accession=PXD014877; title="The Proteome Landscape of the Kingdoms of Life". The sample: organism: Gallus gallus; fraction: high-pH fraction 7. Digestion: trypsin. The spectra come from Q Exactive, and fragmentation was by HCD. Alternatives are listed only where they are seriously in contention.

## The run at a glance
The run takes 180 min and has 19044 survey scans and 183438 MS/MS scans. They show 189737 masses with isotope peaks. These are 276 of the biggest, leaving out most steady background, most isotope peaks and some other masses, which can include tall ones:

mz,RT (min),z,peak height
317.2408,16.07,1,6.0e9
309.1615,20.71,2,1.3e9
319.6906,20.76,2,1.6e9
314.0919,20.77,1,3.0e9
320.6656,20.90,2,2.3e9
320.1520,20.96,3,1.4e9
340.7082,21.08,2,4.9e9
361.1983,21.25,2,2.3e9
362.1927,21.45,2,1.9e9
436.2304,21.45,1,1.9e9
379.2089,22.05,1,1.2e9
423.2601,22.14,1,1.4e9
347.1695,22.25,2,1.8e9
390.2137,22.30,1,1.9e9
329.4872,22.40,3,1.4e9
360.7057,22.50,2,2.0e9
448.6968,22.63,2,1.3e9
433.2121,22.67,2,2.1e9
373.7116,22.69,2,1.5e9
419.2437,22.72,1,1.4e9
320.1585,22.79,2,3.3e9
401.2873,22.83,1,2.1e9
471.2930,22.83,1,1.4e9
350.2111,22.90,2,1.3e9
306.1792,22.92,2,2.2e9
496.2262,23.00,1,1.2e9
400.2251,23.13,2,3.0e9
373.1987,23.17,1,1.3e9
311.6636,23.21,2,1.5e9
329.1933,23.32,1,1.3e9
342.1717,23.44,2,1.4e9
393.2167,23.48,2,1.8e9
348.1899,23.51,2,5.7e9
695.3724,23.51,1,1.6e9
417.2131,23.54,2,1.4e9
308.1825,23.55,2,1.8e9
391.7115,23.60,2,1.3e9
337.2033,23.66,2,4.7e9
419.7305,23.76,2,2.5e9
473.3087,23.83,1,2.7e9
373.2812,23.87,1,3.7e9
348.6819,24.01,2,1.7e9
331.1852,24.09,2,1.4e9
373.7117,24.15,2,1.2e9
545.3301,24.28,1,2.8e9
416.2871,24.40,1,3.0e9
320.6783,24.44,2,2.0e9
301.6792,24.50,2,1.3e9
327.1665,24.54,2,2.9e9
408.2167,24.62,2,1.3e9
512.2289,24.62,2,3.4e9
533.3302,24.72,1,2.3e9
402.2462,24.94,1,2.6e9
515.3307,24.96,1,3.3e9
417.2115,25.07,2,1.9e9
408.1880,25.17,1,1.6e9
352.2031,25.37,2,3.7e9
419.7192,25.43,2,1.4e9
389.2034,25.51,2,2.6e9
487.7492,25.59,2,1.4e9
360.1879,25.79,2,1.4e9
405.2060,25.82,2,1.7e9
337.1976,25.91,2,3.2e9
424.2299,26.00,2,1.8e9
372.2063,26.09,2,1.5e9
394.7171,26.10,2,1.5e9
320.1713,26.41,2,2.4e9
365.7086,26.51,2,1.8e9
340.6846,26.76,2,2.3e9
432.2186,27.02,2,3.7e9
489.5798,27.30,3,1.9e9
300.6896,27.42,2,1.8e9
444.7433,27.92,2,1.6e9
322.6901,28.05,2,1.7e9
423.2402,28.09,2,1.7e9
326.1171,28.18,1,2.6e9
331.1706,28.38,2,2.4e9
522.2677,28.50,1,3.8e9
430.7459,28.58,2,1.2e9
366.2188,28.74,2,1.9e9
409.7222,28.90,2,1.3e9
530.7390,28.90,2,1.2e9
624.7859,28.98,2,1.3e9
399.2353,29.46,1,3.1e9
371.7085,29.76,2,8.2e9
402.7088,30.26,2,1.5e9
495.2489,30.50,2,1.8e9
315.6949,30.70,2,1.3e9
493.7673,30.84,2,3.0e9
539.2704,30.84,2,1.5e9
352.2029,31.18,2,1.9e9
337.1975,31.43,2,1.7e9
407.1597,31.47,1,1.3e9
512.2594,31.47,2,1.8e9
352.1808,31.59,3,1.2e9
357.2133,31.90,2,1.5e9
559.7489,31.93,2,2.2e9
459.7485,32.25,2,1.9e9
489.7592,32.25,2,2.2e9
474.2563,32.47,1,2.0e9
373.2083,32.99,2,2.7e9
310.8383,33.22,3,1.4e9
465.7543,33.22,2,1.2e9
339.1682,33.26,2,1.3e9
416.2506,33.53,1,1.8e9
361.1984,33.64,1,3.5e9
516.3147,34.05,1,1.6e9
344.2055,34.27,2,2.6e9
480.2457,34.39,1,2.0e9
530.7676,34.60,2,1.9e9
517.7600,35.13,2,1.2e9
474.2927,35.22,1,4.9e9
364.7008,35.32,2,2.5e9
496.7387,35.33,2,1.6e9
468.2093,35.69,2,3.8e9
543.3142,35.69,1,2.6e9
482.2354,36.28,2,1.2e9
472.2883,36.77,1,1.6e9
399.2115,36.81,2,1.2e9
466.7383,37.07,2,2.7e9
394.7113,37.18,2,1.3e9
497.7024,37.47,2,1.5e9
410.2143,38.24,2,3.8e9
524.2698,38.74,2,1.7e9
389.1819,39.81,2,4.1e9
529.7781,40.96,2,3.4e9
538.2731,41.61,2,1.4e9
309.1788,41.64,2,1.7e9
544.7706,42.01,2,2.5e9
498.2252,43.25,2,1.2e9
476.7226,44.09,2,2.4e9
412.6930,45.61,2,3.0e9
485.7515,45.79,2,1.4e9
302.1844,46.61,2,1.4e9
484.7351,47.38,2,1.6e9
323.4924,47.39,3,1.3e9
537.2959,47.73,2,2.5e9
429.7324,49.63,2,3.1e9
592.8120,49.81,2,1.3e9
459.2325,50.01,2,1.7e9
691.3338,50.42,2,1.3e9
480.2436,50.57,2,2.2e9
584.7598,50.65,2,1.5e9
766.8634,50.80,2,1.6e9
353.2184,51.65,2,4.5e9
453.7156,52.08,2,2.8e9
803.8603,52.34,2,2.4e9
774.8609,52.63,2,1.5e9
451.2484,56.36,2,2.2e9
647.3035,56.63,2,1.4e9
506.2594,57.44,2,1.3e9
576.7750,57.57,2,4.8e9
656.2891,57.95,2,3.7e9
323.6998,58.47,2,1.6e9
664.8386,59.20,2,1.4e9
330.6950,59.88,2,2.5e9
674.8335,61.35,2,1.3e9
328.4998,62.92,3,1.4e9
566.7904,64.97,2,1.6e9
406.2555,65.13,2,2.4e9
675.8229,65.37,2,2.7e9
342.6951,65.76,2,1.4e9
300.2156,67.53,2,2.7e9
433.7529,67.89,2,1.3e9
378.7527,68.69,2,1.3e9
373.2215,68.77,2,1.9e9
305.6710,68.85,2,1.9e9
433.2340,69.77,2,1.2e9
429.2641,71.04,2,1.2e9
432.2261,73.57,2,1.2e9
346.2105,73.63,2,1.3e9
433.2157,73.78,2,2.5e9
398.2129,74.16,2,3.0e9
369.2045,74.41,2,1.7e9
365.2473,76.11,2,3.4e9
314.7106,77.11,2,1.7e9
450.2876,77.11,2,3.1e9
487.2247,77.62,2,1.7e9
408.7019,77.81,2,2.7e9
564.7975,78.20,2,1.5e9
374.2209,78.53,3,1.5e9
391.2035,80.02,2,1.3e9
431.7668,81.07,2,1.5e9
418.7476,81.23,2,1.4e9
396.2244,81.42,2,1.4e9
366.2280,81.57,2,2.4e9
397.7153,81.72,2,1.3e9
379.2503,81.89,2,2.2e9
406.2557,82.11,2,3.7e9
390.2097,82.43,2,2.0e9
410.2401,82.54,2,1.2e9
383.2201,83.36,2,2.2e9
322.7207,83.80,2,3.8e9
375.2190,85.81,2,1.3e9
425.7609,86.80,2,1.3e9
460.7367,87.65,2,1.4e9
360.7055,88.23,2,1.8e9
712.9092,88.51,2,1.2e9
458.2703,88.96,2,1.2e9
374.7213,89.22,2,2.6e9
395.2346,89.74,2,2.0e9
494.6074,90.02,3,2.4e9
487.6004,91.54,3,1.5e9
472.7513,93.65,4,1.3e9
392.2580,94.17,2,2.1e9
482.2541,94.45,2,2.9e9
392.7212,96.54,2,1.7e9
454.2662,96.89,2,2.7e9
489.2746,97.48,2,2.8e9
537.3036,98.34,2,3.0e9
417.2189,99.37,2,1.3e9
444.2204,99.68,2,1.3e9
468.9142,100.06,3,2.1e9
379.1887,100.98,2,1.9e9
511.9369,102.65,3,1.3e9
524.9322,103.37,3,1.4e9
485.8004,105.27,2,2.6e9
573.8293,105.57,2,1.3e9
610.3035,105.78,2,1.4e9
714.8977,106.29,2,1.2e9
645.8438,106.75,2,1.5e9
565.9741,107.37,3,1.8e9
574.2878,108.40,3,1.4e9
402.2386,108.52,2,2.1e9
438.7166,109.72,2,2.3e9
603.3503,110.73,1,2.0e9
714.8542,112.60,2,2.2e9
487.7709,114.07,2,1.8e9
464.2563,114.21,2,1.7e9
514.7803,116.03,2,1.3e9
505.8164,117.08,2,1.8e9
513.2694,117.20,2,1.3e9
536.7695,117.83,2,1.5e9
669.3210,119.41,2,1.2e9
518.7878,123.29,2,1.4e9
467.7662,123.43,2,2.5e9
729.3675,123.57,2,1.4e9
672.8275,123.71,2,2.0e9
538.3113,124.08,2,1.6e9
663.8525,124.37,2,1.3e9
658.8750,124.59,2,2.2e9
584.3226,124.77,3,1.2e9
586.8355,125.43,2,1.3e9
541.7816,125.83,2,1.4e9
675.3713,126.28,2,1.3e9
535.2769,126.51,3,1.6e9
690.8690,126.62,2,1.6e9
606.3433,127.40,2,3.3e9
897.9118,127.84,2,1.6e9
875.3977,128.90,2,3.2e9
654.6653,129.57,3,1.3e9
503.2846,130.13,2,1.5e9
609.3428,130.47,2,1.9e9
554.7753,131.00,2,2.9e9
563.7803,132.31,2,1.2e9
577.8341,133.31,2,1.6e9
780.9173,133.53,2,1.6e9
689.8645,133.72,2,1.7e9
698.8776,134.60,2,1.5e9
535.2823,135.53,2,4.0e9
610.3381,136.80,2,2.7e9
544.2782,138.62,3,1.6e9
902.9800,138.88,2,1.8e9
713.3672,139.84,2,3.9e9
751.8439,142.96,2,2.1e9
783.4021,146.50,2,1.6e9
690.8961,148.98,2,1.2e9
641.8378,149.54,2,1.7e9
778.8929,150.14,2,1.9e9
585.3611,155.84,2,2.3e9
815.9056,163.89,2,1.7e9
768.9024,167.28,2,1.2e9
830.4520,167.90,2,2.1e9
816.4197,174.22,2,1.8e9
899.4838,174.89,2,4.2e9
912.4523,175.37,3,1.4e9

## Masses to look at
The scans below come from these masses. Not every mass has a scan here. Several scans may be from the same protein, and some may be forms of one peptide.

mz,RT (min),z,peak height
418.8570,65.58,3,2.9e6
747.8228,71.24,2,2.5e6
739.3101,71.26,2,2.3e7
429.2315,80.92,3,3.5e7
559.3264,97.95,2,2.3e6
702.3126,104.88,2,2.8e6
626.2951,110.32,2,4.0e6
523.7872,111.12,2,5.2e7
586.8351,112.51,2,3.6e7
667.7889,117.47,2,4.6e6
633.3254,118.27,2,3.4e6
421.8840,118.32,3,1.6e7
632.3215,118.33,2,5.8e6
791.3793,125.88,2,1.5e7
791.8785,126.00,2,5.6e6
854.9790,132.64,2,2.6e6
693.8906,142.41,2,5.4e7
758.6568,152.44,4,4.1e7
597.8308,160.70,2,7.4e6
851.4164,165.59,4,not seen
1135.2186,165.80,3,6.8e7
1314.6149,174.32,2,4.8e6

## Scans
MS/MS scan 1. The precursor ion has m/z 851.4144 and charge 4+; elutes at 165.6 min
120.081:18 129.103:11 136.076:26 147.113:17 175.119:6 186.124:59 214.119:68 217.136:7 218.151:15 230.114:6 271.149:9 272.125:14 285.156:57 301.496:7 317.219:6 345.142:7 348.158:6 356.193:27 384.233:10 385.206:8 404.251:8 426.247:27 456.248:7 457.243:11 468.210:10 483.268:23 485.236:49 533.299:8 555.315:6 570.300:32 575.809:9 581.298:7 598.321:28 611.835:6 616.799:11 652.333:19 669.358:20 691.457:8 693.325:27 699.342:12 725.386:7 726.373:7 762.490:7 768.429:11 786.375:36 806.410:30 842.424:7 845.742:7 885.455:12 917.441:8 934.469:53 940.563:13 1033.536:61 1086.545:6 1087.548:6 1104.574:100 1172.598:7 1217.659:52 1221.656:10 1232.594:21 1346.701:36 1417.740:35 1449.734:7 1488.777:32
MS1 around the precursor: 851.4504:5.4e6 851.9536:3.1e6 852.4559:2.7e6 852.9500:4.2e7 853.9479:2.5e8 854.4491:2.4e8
Peak identities:
175.119,y1
426.247,y4
483.268,y5
570.300,y6
699.342,y7
786.375,y8
1232.594,y12
616.799,y12 2+
691.457,b6
762.490,b7
575.809,b11 2+
1221.656,b12
725.386,b14 2+
345.142,int(QES)
348.158,int(PSY)
120.081,immonium F
136.076,immonium Y
Call: ILHTLLASGEDALDFTQESEPSYVSESGPPGR (high)
Looks chimeric with: NVAAEIAVQLC[Carbamidomethyl]ESVAK, charge 2, m/z 851.45; its peaks: y1 147.113, b2 214.119, y2 218.151, b3 285.156, y3 317.219, b4 356.193, y4 404.251, b5 485.236, b6 598.321, b7 669.358, y6 693.325, b8 768.429, y7 806.410, y8 934.469, y9 1033.536, y10 1104.574, y11 1217.659, y12 1346.701, y13 1417.740, y14 1488.777

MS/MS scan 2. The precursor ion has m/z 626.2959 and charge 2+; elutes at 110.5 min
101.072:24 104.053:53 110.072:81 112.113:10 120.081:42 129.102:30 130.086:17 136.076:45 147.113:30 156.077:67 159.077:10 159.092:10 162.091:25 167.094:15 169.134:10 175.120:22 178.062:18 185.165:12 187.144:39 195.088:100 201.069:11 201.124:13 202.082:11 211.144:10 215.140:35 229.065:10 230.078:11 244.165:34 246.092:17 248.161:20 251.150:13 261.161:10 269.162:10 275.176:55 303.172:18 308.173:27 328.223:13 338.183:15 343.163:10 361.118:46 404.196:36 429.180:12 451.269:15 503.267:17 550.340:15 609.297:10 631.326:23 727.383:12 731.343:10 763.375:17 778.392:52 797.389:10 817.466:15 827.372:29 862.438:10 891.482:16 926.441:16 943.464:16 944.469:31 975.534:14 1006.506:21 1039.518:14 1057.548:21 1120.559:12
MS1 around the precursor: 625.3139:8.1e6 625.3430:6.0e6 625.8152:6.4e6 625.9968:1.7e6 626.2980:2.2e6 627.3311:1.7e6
Peak identities:
147.113,y1
244.165,y2
404.196,y3
503.267,y4
631.326,y5
778.392,y6
891.482,y7
1006.506,y8
1120.559,y9
246.092,b2
361.118,b3
129.102,y1-H2O
130.086,y1-NH3
229.065,b2-NH3
343.163,int(NDL)
101.072,immonium Q
104.053,immonium M
120.081,immonium F
Call: MNDLFQVC[Carbamidomethyl]PK (very high)

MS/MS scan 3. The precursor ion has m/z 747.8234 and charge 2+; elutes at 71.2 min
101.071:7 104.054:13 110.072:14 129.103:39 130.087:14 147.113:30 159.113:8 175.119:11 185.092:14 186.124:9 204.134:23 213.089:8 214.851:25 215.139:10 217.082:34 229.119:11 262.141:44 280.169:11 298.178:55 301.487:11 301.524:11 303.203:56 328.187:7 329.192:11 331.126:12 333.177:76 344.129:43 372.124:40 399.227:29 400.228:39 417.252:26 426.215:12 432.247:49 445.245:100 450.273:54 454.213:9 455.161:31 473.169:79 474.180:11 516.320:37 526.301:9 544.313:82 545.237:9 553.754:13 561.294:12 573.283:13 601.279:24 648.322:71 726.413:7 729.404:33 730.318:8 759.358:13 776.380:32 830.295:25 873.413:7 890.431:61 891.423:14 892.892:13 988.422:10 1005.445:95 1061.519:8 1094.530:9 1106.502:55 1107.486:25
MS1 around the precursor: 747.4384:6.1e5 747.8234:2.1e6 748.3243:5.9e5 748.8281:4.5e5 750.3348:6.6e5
Peak identities:
147.113,y1
262.141,y2
333.177,y3
432.247,y4
561.294,y5
648.322,y6
776.380,y7
890.431,y8
1005.445,y9
1106.502,y10
553.754,y10 2+
129.103,y1-H2O
130.087,y1-NH3
759.358,y7-NH3
988.422,y9-NH3
545.237,y10-NH3 2+
830.295,b7-NH3
331.126,int(TDN)
101.071,immonium Q
Call: C[Carbamidomethyl]DITDNQSEVADK (very high)

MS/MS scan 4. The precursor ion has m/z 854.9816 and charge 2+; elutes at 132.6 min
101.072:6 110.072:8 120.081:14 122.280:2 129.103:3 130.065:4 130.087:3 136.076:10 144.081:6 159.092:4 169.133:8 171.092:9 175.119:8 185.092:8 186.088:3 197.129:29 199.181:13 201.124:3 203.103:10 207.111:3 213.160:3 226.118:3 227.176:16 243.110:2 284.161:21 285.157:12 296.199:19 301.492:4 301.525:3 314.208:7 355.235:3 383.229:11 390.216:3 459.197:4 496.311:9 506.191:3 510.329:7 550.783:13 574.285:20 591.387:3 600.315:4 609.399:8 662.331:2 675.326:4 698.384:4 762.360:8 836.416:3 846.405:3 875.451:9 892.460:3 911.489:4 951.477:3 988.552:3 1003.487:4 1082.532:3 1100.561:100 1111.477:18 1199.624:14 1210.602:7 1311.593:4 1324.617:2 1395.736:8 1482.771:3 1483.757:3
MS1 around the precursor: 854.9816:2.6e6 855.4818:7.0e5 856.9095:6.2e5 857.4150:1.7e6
Peak identities:
574.285,y5
675.326,y6
762.360,y7
875.451,y8
1003.487,y9
1100.561,y10
550.783,y10 2+
1199.624,y11
600.315,y11 2+
1395.736,y13
698.384,y13 2+
1482.771,y14
227.176,b2
314.208,b3
510.329,b5
609.399,b6
129.103,y1-H2O
130.087,y1-NH3
1082.532,y10-H2O
296.199,b3-H2O
591.387,b6-H2O
199.181,a2
169.133,int(PV-CO)
185.092,int(SP)
197.129,int(PV)
201.124,int(LS)
226.118,int(PQ)
284.161,int(SPV)
383.229,int(SPVV)
101.072,immonium Q
Call: LLSPVVPQISTPQSN[Deamidated]K (moderate); else LLSPVVPQISTPQ[Deamidated]SNK (very low)

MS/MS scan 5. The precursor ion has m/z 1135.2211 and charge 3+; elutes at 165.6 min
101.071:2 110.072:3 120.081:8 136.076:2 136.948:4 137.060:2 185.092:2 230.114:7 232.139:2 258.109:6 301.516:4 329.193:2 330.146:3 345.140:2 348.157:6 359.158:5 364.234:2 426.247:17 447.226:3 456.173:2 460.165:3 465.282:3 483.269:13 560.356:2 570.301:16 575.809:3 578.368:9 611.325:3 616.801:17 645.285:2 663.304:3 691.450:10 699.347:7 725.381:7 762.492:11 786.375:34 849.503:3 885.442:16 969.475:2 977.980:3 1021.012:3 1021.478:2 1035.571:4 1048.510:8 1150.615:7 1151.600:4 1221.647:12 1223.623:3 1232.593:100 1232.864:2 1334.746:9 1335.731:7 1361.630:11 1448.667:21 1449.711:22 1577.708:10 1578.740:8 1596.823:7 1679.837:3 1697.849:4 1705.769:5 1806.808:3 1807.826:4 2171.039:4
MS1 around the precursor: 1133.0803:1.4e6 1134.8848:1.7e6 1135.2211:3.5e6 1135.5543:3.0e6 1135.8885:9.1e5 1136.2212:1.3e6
Peak identities:
232.139,y2
329.193,y3
426.247,y4
483.269,y5
570.301,y6
699.347,y7
786.375,y8
885.442,y9
1048.510,y10
1232.593,y12
616.801,y12 2+
1361.630,y13
1448.667,y14
1577.708,y15
1705.769,y16
1806.808,y17
364.234,b3
465.282,b4
578.368,b5
691.450,b6
762.492,b7
1035.571,b10
1150.615,b11
575.809,b11 2+
1221.647,b12
611.325,b12 2+
1334.746,b13
725.381,b14 2+
1596.823,b15
1697.849,b16
977.980,b18 2+
2171.039,b20
560.356,b5-H2O
969.475,b18-NH3 2+
185.092,int(PS)
230.114,int(TQ)
258.109,int(QE)
330.146,int(PSY-H2O)
345.140,int(QES)
348.157,int(PSY)
359.158,int(TQE)
447.226,int(ALDF)
101.071,immonium Q
110.072,immonium H
120.081,immonium F
136.076,immonium Y
1807.826,y17 isotope
Call: ILHTLLASGEDALDFTQESEPSYVSESGPPGR via the M+1 peak (very high)

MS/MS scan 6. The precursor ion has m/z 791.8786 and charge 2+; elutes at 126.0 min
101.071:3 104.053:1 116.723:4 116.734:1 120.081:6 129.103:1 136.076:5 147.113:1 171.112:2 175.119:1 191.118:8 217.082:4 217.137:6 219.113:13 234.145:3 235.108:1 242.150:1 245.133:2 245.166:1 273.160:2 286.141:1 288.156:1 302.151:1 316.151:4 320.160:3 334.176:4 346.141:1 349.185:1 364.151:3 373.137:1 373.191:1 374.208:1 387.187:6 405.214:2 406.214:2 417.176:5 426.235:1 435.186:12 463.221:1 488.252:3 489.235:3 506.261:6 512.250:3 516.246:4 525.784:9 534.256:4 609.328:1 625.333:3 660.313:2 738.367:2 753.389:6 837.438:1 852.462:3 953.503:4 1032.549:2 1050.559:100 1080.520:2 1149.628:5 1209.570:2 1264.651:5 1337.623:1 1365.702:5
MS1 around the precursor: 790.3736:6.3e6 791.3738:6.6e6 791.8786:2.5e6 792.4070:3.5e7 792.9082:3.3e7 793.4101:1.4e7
Peak identities:
147.113,y1
234.145,y2
609.328,y5
738.367,y6
837.438,y7
1080.520,y9
1209.570,y10
1337.623,y11
245.133,b2
373.191,b3
129.103,y1-H2O
660.313,y11-H2O 2+
217.137,a2
101.071,immonium Q
104.053,immonium M
120.081,immonium F
Call: MLQEDQVEDFISK via the M+1 peak (high)

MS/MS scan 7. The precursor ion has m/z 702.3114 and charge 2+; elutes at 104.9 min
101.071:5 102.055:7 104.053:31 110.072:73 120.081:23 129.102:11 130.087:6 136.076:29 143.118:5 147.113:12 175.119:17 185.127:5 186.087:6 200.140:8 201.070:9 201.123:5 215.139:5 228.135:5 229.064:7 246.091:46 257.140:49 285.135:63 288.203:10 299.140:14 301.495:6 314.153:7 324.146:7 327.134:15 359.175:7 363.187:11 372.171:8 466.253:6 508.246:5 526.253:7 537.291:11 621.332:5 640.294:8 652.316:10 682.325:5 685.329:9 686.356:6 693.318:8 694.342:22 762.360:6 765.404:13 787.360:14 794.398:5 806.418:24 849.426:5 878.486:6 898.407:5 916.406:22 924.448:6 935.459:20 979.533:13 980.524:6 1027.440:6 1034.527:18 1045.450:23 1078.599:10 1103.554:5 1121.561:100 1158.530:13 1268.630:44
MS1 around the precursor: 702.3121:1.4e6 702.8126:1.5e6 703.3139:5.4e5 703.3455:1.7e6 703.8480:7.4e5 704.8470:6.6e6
Peak identities:
147.113,y1
363.187,y3
526.253,y4
640.294,y5
787.360,y6
916.406,y7
1045.450,y8
1158.530,y9
246.091,b2
359.175,b3
129.102,y1-H2O
130.087,y1-NH3
508.246,y4-H2O
1027.440,y8-H2O
229.064,b2-NH3
102.055,immonium E
104.053,immonium M
120.081,immonium F
136.076,immonium Y
Call: MNLEEFNYSEK (very high)

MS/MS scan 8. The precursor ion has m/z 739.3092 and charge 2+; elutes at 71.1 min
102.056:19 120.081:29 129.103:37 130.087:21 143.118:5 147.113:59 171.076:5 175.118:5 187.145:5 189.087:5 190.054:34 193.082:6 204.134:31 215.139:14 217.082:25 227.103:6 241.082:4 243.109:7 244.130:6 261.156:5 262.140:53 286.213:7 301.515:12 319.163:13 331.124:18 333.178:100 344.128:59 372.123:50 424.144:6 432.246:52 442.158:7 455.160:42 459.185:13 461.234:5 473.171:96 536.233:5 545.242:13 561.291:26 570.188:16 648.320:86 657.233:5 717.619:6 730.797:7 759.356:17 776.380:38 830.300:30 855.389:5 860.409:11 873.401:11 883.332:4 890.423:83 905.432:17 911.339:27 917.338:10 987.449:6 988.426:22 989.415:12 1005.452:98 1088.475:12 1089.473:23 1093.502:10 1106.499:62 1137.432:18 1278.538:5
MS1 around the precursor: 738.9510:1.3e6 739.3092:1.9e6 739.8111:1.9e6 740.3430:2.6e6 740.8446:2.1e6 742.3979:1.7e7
Compared with scan 3, this peptide measures about 17.03 Da lighter. Shared peaks include scan 3's y3, y4, y5, y6, y7, y8, y9 and y10.
Peak identities:
147.113,y1
262.140,y2
333.178,y3
432.246,y4
561.291,y5
648.320,y6
776.380,y7
890.423,y8
1005.452,y9
1106.499,y10
372.123,b3
473.171,b4
830.300,b7
917.338,b8
129.103,y1-H2O
130.087,y1-NH3
244.130,y2-H2O
759.356,y7-NH3
873.401,y8-NH3
987.449,y9-H2O
988.426,y9-NH3
1089.473,y10-NH3
545.242,y10-NH3 2+
455.160,b4-H2O
570.188,b5-H2O
344.128,a3
730.797,precursor-NH3 2+
187.145,int(IT-CO)
189.087,int(TD-CO)
215.139,int(IT)
217.082,int(TD)
243.109,int(NQ)
331.124,int(TDN)
459.185,int(TDNQ)
102.056,immonium E
Call: C[Pyro-carbamidomethyl]DITDNQSEVADK (moderate)

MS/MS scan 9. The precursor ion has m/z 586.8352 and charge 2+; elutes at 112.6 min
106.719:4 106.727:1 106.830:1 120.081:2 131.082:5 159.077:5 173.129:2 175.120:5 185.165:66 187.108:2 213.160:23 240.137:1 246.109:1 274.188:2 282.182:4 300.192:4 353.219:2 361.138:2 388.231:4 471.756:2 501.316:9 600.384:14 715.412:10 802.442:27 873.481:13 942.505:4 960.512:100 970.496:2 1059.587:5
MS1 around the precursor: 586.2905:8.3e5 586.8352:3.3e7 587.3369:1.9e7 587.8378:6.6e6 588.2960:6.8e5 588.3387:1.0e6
Peak identities:
175.120,y1
274.188,y2
388.231,y3
501.316,y4
600.384,y5
715.412,y6
802.442,y7
873.481,y8
960.512,y9
1059.587,y10
213.160,b2
300.192,b3
942.505,y9-H2O
471.756,y9-H2O 2+
282.182,b3-H2O
353.219,b4-H2O
185.165,a2
131.082,int(SA-CO)
159.077,int(SA)
187.108,int(VS)
246.109,int(SAS)
361.138,int(SASD)
Call: LVSASDVLNVR (very high)

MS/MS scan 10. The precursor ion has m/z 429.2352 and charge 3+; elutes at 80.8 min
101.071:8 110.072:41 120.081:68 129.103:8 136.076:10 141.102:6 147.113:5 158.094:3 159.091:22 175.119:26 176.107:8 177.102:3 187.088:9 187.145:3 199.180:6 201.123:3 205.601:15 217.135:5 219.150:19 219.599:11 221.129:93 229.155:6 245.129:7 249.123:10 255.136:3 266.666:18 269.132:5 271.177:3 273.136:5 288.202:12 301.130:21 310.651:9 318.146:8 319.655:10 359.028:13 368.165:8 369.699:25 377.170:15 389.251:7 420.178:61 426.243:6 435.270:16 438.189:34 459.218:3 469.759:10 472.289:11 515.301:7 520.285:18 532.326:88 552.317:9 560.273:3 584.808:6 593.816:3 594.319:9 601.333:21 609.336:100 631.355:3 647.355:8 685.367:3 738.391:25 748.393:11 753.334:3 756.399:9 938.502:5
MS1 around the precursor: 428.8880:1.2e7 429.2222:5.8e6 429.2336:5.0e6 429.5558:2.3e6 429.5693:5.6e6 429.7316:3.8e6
Peak identities:
229.155,y2
472.289,y4
601.333,y5
738.391,y6
369.699,y6 2+
426.243,y7 2+
938.502,y8
469.759,y8 2+
520.285,y9 2+
593.816,y10 2+
685.367,b6
584.808,y10-H2O 2+
219.150,a2
110.072,immonium H
120.081,immonium F
Call: VFTSLHESRPL (very high)

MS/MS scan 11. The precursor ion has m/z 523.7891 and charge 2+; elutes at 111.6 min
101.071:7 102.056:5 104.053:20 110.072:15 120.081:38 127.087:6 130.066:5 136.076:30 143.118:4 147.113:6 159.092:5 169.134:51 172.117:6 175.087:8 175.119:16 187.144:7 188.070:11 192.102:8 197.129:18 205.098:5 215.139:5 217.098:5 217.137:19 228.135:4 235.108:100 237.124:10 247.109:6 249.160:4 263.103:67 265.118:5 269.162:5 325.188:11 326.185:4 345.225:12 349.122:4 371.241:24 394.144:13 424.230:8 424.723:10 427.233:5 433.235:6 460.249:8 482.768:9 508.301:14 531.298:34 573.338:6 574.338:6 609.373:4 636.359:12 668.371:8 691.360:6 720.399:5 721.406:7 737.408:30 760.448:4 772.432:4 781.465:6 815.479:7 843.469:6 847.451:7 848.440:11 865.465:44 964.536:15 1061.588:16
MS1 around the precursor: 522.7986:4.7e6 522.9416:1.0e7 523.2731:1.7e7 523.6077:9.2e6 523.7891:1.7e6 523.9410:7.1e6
Peak identities:
269.162,y2
326.185,y3
427.233,y4
668.371,y6
781.465,y7
265.118,b2
720.399,b6
247.109,b2-H2O
237.124,a2
101.071,immonium Q
110.072,immonium H
136.076,immonium Y
721.406,b6 isotope
Call: YTLLQTGHI via the M+1 peak (moderate)

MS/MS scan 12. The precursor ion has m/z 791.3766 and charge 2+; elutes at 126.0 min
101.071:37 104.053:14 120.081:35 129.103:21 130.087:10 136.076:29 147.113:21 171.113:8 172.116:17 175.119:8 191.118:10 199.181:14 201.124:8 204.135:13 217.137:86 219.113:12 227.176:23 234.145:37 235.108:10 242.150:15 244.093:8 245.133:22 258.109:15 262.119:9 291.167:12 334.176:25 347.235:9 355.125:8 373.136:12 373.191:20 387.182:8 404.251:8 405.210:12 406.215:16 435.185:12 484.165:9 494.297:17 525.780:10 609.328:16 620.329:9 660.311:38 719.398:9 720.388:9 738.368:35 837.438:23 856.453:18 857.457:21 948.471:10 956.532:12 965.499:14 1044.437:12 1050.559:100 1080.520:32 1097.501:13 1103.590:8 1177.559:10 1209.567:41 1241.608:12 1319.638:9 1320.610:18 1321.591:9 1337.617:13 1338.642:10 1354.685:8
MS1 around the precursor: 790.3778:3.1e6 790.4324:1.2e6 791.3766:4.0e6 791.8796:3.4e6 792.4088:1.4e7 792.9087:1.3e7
Peak identities:
147.113,y1
234.145,y2
494.297,y4
609.328,y5
738.368,y6
837.438,y7
965.499,y8
1080.520,y9
1209.567,y10
1337.617,y11
245.133,b2
373.191,b3
129.103,y1-H2O
130.087,y1-NH3
948.471,y8-NH3
1320.610,y11-NH3
660.311,y11-H2O 2+
217.137,a2
201.124,int(IS)
242.150,int(LQ)
244.093,int(DQ)
258.109,int(QE)
355.125,int(QED-H2O)
373.136,int(QED)
101.071,immonium Q
104.053,immonium M
120.081,immonium F
Call: MLQEDQVEDFISK (very high)

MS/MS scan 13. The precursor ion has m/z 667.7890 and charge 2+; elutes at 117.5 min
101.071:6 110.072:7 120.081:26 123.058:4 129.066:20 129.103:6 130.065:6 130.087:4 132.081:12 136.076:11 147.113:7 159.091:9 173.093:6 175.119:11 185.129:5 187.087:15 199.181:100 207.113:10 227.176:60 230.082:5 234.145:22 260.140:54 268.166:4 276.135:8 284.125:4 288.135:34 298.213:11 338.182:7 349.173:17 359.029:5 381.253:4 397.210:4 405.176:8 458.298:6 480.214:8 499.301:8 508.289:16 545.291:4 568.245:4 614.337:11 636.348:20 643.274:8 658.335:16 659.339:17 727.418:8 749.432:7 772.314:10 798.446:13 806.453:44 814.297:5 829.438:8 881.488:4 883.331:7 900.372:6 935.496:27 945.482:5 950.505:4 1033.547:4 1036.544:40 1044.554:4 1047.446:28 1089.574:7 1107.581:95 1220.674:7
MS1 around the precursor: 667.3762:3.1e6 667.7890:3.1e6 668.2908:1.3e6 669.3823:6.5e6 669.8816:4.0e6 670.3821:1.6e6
Peak identities:
147.113,y1
234.145,y2
349.173,y3
480.214,y4
643.274,y5
772.314,y6
900.372,y7
1047.446,y8
288.135,b2
129.103,y1-H2O
130.087,y1-NH3
260.140,a2
405.176,int(FQE)
568.245,int(FQEY)
101.071,immonium Q
120.081,immonium F
136.076,immonium Y
159.091,immonium W
Call: TWFQEYMN[Deamidated]SK (very high)

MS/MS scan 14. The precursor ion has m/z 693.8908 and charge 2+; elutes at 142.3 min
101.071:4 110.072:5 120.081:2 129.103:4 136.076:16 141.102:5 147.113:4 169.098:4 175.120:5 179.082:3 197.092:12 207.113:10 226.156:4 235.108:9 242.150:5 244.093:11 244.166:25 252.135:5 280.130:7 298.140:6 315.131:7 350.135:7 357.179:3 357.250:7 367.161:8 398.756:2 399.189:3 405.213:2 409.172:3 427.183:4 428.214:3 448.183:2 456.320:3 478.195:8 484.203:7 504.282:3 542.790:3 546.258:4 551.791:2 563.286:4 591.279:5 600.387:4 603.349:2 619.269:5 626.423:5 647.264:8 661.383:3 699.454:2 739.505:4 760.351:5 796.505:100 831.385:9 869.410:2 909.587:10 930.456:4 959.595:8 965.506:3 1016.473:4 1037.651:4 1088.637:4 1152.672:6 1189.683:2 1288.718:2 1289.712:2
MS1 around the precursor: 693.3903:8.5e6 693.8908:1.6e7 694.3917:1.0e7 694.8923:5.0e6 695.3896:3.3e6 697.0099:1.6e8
Peak identities:
175.120,y1
600.387,y5
699.454,y6
796.505,y7
398.756,y7 2+
909.587,y8
1037.651,y9
1152.672,y10
235.108,b2
350.135,b3
478.195,b4
591.279,b5
603.349,y11-H2O 2+
207.113,a2
563.286,a5
242.150,int(QL)
244.093,int(DQ)
315.131,int(ADQ)
357.179,int(DQL)
428.214,int(ADQL)
101.071,immonium Q
136.076,immonium Y
Call: YADQLPVAQIIR (very high)

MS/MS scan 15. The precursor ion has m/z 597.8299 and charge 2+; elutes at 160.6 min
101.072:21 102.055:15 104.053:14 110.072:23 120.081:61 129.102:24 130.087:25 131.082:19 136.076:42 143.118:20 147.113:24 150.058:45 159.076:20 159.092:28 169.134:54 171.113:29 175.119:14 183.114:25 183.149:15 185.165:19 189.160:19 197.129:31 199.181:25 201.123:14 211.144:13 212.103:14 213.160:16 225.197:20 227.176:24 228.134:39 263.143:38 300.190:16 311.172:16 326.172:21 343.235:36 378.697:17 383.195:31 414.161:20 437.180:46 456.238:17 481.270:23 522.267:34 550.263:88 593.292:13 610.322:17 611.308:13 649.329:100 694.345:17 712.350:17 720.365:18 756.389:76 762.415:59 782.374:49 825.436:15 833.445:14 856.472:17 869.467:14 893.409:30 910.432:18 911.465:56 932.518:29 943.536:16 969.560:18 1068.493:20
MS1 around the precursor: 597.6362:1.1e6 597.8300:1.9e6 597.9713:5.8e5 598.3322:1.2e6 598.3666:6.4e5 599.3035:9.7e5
Peak identities:
150.058,y1
263.143,y2
911.465,y8
456.238,y8 2+
171.113,b2
720.365,b7
833.445,b8
932.518,b9
143.118,a2
104.053,immonium M
110.072,immonium H
Call: LGIPDSHIVLM (very high)

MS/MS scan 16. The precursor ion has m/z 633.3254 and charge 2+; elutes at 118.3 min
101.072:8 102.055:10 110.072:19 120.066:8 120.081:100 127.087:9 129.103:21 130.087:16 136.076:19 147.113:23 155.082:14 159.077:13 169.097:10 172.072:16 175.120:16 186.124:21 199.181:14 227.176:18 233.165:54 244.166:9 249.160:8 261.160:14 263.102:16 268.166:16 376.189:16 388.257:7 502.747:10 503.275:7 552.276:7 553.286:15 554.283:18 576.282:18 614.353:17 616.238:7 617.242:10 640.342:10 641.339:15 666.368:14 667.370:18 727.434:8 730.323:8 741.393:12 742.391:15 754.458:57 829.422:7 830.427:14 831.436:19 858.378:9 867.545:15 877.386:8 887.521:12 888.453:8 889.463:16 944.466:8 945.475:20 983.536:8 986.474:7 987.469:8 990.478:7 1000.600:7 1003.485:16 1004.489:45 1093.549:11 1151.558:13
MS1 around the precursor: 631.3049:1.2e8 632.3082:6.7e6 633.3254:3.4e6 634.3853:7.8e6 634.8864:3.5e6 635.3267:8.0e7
Peak identities:
147.113,y1
388.257,y3
503.275,y4
640.342,y5
741.393,y6
888.453,y7
1003.485,y8
261.160,b2
376.189,b3
129.103,y1-H2O
130.087,y1-NH3
986.474,y8-NH3
858.378,b7-H2O
233.165,a2
101.072,immonium Q
110.072,immonium H
120.081,immonium F
742.391,y6 isotope
889.463,y7 isotope
987.469,y8-NH3 isotope
1004.489,y8 isotope
Call: LFDFTHDLQK via the M+2 peak (very high)

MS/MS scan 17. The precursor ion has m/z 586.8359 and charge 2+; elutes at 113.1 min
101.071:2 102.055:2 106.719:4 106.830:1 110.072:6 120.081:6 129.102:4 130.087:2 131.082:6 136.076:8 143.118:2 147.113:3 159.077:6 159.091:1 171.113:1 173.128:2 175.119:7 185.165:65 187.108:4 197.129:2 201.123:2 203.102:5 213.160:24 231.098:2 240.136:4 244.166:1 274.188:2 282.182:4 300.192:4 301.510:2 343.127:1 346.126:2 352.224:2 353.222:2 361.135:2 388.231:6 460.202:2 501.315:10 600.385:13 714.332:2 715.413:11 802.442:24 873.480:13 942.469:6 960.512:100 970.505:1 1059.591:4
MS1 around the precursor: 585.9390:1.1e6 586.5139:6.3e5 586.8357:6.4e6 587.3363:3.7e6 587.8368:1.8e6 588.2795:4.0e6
Same precursor as scan 9. Shared peaks include that scan's y3, y4, y5, y6, y7, y8, y9 and y10.
Peak identities:
175.119,y1
274.188,y2
388.231,y3
501.315,y4
600.385,y5
715.413,y6
802.442,y7
873.480,y8
960.512,y9
1059.591,y10
213.160,b2
300.192,b3
282.182,b3-H2O
353.222,b4-H2O
185.165,a2
131.082,int(SA-CO)
159.077,int(SA)
187.108,int(VS)
361.135,int(SASD)
Call: LVSASDVLNVR (very high)

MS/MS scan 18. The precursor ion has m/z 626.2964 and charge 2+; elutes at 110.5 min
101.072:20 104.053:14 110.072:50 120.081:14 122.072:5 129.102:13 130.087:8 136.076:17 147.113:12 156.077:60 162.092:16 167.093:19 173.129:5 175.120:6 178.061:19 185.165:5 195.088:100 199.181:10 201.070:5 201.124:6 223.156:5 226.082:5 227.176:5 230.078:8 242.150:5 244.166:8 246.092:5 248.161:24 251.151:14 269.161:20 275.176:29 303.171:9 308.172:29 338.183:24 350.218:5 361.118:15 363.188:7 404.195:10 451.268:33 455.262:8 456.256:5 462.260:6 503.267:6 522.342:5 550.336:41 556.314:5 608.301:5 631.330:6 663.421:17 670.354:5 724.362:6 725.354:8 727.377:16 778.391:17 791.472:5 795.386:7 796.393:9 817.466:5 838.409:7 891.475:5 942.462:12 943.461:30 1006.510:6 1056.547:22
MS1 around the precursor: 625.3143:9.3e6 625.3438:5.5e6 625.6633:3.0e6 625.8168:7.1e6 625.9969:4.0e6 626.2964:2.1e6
The same precursor as scan 2 and at about the same time. The peaks in common include scan 2's y1, y2, y3, y4, y5, y6, y7 and y8.
Peak identities:
147.113,y1
244.166,y2
404.195,y3
503.267,y4
631.330,y5
778.391,y6
891.475,y7
1006.510,y8
246.092,b2
361.118,b3
129.102,y1-H2O
130.087,y1-NH3
101.072,immonium Q
104.053,immonium M
120.081,immonium F
Call: MNDLFQVC[Carbamidomethyl]PK (high)

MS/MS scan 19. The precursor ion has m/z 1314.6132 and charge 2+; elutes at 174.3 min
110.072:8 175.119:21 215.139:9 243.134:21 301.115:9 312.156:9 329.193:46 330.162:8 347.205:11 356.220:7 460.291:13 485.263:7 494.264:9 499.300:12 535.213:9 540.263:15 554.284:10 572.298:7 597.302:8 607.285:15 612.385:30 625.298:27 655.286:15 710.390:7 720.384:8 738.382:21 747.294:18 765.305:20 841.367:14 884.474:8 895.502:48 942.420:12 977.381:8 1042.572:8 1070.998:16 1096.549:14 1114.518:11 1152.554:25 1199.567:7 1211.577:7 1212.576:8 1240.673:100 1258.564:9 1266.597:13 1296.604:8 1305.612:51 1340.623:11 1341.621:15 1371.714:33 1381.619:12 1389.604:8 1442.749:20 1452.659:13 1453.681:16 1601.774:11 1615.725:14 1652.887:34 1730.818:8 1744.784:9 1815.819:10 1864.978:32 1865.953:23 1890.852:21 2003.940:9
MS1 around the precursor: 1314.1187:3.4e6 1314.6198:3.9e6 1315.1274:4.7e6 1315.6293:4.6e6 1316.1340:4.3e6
Peak identities:
175.119,y1
540.263,y4
655.286,y5
841.367,y6
942.420,y7
1152.554,y9
1266.597,y10
1381.619,y11
1452.659,y12
1615.725,y13
1744.784,y14
1815.819,y15
243.134,b2
356.220,b3
485.263,b4
572.298,b5
884.474,b8
554.284,b5-H2O
215.139,a2
1305.612,precursor-H2O 2+
301.115,int(ADN)
Call: EILESLQAEYADNPLTWDYMAR (very high)

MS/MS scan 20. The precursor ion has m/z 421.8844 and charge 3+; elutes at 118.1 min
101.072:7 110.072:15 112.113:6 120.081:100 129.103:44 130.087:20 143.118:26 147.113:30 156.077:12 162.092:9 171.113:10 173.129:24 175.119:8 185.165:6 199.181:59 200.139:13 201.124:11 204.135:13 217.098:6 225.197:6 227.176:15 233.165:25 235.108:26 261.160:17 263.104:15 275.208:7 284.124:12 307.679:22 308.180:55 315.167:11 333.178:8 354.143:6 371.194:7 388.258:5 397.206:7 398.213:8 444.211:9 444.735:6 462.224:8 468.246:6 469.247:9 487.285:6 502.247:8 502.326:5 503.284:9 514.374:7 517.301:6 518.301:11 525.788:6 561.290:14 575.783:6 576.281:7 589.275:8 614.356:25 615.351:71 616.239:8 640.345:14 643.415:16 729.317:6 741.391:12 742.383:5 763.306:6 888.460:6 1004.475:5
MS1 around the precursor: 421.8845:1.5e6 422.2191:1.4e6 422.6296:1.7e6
Peak identities:
147.113,y1
388.258,y3
503.284,y4
640.345,y5
741.391,y6
371.194,y6 2+
888.460,y7
444.735,y7 2+
502.247,y8 2+
575.783,y9 2+
261.160,b2
129.103,y1-H2O
130.087,y1-NH3
233.165,a2
354.143,int(THD)
101.072,immonium Q
110.072,immonium H
120.081,immonium F
576.281,y9 2+ isotope
Call: LFDFTHDLQK (very high)

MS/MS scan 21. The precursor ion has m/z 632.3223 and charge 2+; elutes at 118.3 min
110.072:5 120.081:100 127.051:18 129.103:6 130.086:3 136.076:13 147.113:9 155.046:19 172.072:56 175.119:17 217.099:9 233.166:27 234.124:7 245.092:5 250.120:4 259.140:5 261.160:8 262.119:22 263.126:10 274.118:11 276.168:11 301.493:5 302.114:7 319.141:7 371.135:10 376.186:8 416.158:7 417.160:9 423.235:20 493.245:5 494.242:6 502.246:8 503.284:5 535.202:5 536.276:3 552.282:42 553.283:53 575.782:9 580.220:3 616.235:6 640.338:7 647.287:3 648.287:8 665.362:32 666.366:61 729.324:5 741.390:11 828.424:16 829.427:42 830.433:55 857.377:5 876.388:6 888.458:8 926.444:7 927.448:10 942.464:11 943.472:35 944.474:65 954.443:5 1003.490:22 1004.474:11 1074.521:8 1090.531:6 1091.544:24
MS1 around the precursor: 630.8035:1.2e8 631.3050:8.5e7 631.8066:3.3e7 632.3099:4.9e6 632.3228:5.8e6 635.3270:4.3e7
Same neutral mass as scan 20, at another charge and at about the same time. The peaks in common include scan 20's b2, y1, y4, y5, y6, y7, y8 2+ and y9 2+.
Peak identities:
147.113,y1
503.284,y4
640.338,y5
741.390,y6
888.458,y7
1003.490,y8
502.246,y8 2+
575.782,y9 2+
261.160,b2
376.186,b3
876.388,b7
129.103,y1-H2O
130.086,y1-NH3
493.245,y8-H2O 2+
233.166,a2
110.072,immonium H
120.081,immonium F
Call: LFDFTHDLQK (very high)
Looks chimeric with: GNFNYIEFTR, charge 2, m/z 630.80; its peaks: b2 172.072, y1 175.119, y2 276.168, b3 319.141, y3 423.235, y4 552.282, y5 665.362, y6 828.424, y7 942.464

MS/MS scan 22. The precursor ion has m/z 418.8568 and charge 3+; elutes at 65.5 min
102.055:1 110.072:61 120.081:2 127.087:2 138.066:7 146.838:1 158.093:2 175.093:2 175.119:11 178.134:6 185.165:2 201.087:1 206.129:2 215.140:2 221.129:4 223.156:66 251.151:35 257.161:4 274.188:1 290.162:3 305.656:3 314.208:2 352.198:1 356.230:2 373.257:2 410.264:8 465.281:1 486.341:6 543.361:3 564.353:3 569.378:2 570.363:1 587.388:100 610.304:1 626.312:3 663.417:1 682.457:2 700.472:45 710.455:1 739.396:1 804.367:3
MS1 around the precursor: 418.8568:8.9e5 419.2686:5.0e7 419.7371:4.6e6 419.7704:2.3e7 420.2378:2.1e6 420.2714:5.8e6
Peak identities:
175.119,y1
804.367,y6
158.093,y1-NH3
221.129,a2
102.055,immonium E
110.072,immonium H
120.081,immonium F
Call: TFAMAEEYHR (low)
Looks chimeric with: HITLVVR, charge 2, m/z 419.27; its peaks: b2 251.151, y2 274.188, b3 352.198, y3 373.257, b4 465.281, y4 486.341, b5 564.353, y5 587.388, b6 663.417, y6 700.472

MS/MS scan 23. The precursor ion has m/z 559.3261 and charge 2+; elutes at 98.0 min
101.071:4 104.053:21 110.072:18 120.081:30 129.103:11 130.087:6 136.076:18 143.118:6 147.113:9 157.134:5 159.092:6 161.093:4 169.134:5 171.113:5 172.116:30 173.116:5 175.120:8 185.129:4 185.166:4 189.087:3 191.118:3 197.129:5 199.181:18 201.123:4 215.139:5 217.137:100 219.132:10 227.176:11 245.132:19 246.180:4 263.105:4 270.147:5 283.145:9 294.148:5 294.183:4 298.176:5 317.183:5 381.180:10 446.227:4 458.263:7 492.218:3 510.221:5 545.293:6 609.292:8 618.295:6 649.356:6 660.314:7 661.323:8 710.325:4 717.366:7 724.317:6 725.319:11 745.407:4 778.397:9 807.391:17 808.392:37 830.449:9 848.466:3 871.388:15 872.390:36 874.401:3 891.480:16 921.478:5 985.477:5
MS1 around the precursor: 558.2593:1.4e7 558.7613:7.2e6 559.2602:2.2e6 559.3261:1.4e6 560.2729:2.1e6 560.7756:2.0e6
Peak identities:
147.113,y1
649.356,y6
778.397,y7
891.480,y8
227.176,b2
129.103,y1-H2O
130.087,y1-NH3
458.263,y4-NH3
545.293,y5-NH3
199.181,a2
101.071,immonium Q
Call: LLLESSLSQK (moderate)

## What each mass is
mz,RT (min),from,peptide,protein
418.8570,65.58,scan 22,TFAMAEEYHR (uncertain),"NUP93, if the peptide is right"
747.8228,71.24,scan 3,C[Carbamidomethyl]DITDNQSEVADK,NUP93
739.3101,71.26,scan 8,C[Pyro-carbamidomethyl]DITDNQSEVADK (uncertain),"NUP93, if the peptide is right"
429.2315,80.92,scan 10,VFTSLHESRPL,UTP6
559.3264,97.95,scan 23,LLLESSLSQK (uncertain),"UTP6, if the peptide is right"
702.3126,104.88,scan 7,MNLEEFNYSEK,UTP6
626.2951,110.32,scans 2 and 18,MNDLFQVC[Carbamidomethyl]PK,PIGK
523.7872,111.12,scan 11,YTLLQTGHI via the M+1 peak (uncertain),"UTP6, if the peptide is right"
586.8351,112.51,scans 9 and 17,LVSASDVLNVR,NUP93
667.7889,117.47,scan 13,TWFQEYMN[Deamidated]SK,NUP93
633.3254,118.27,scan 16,LFDFTHDLQK via the M+2 peak,UTP6
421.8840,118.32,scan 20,LFDFTHDLQK,UTP6
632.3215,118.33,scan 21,LFDFTHDLQK,UTP6
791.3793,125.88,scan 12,MLQEDQVEDFISK,UTP6
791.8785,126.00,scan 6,MLQEDQVEDFISK via the M+1 peak,UTP6
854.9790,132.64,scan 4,LLSPVVPQISTPQSN[Deamidated]K (site uncertain),NUP93
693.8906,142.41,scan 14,YADQLPVAQIIR,PIGK
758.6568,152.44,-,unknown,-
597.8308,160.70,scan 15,LGIPDSHIVLM,PIGK
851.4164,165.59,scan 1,ILHTLLASGEDALDFTQESEPSYVSESGPPGR,NUP93
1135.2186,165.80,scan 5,ILHTLLASGEDALDFTQESEPSYVSESGPPGR via the M+1 peak,NUP93
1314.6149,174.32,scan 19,EILESLQAEYADNPLTWDYMAR,UTP6

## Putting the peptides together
- Scans 1, 3, 4, 5, 9, 13 and 17: 5 peptides of Nuclear pore complex protein Nup93 (NUP93, A0A8V1A4I4). These scans cover residues 81-112, 172-182, 287-296, 334-346 and 582-597 of its 756 residues. Scans 8 and 22 may belong here too.
- Scans 2, 14, 15 and 18: 3 peptides of GPI-anchor transamidase (PIGK, Q5F451). These scans cover residues 76-86, 269-278 and 343-354 of its 393 residues.
- Scans 6, 7, 10, 12, 16, 19, 20 and 21: 5 peptides of UTP6, small subunit processome component (UTP6, A0A8V1APC1). These scans cover residues 221-231, 264-295, 512-522 and 592-604 of its 613 residues. Scans 11 and 23 may belong here too.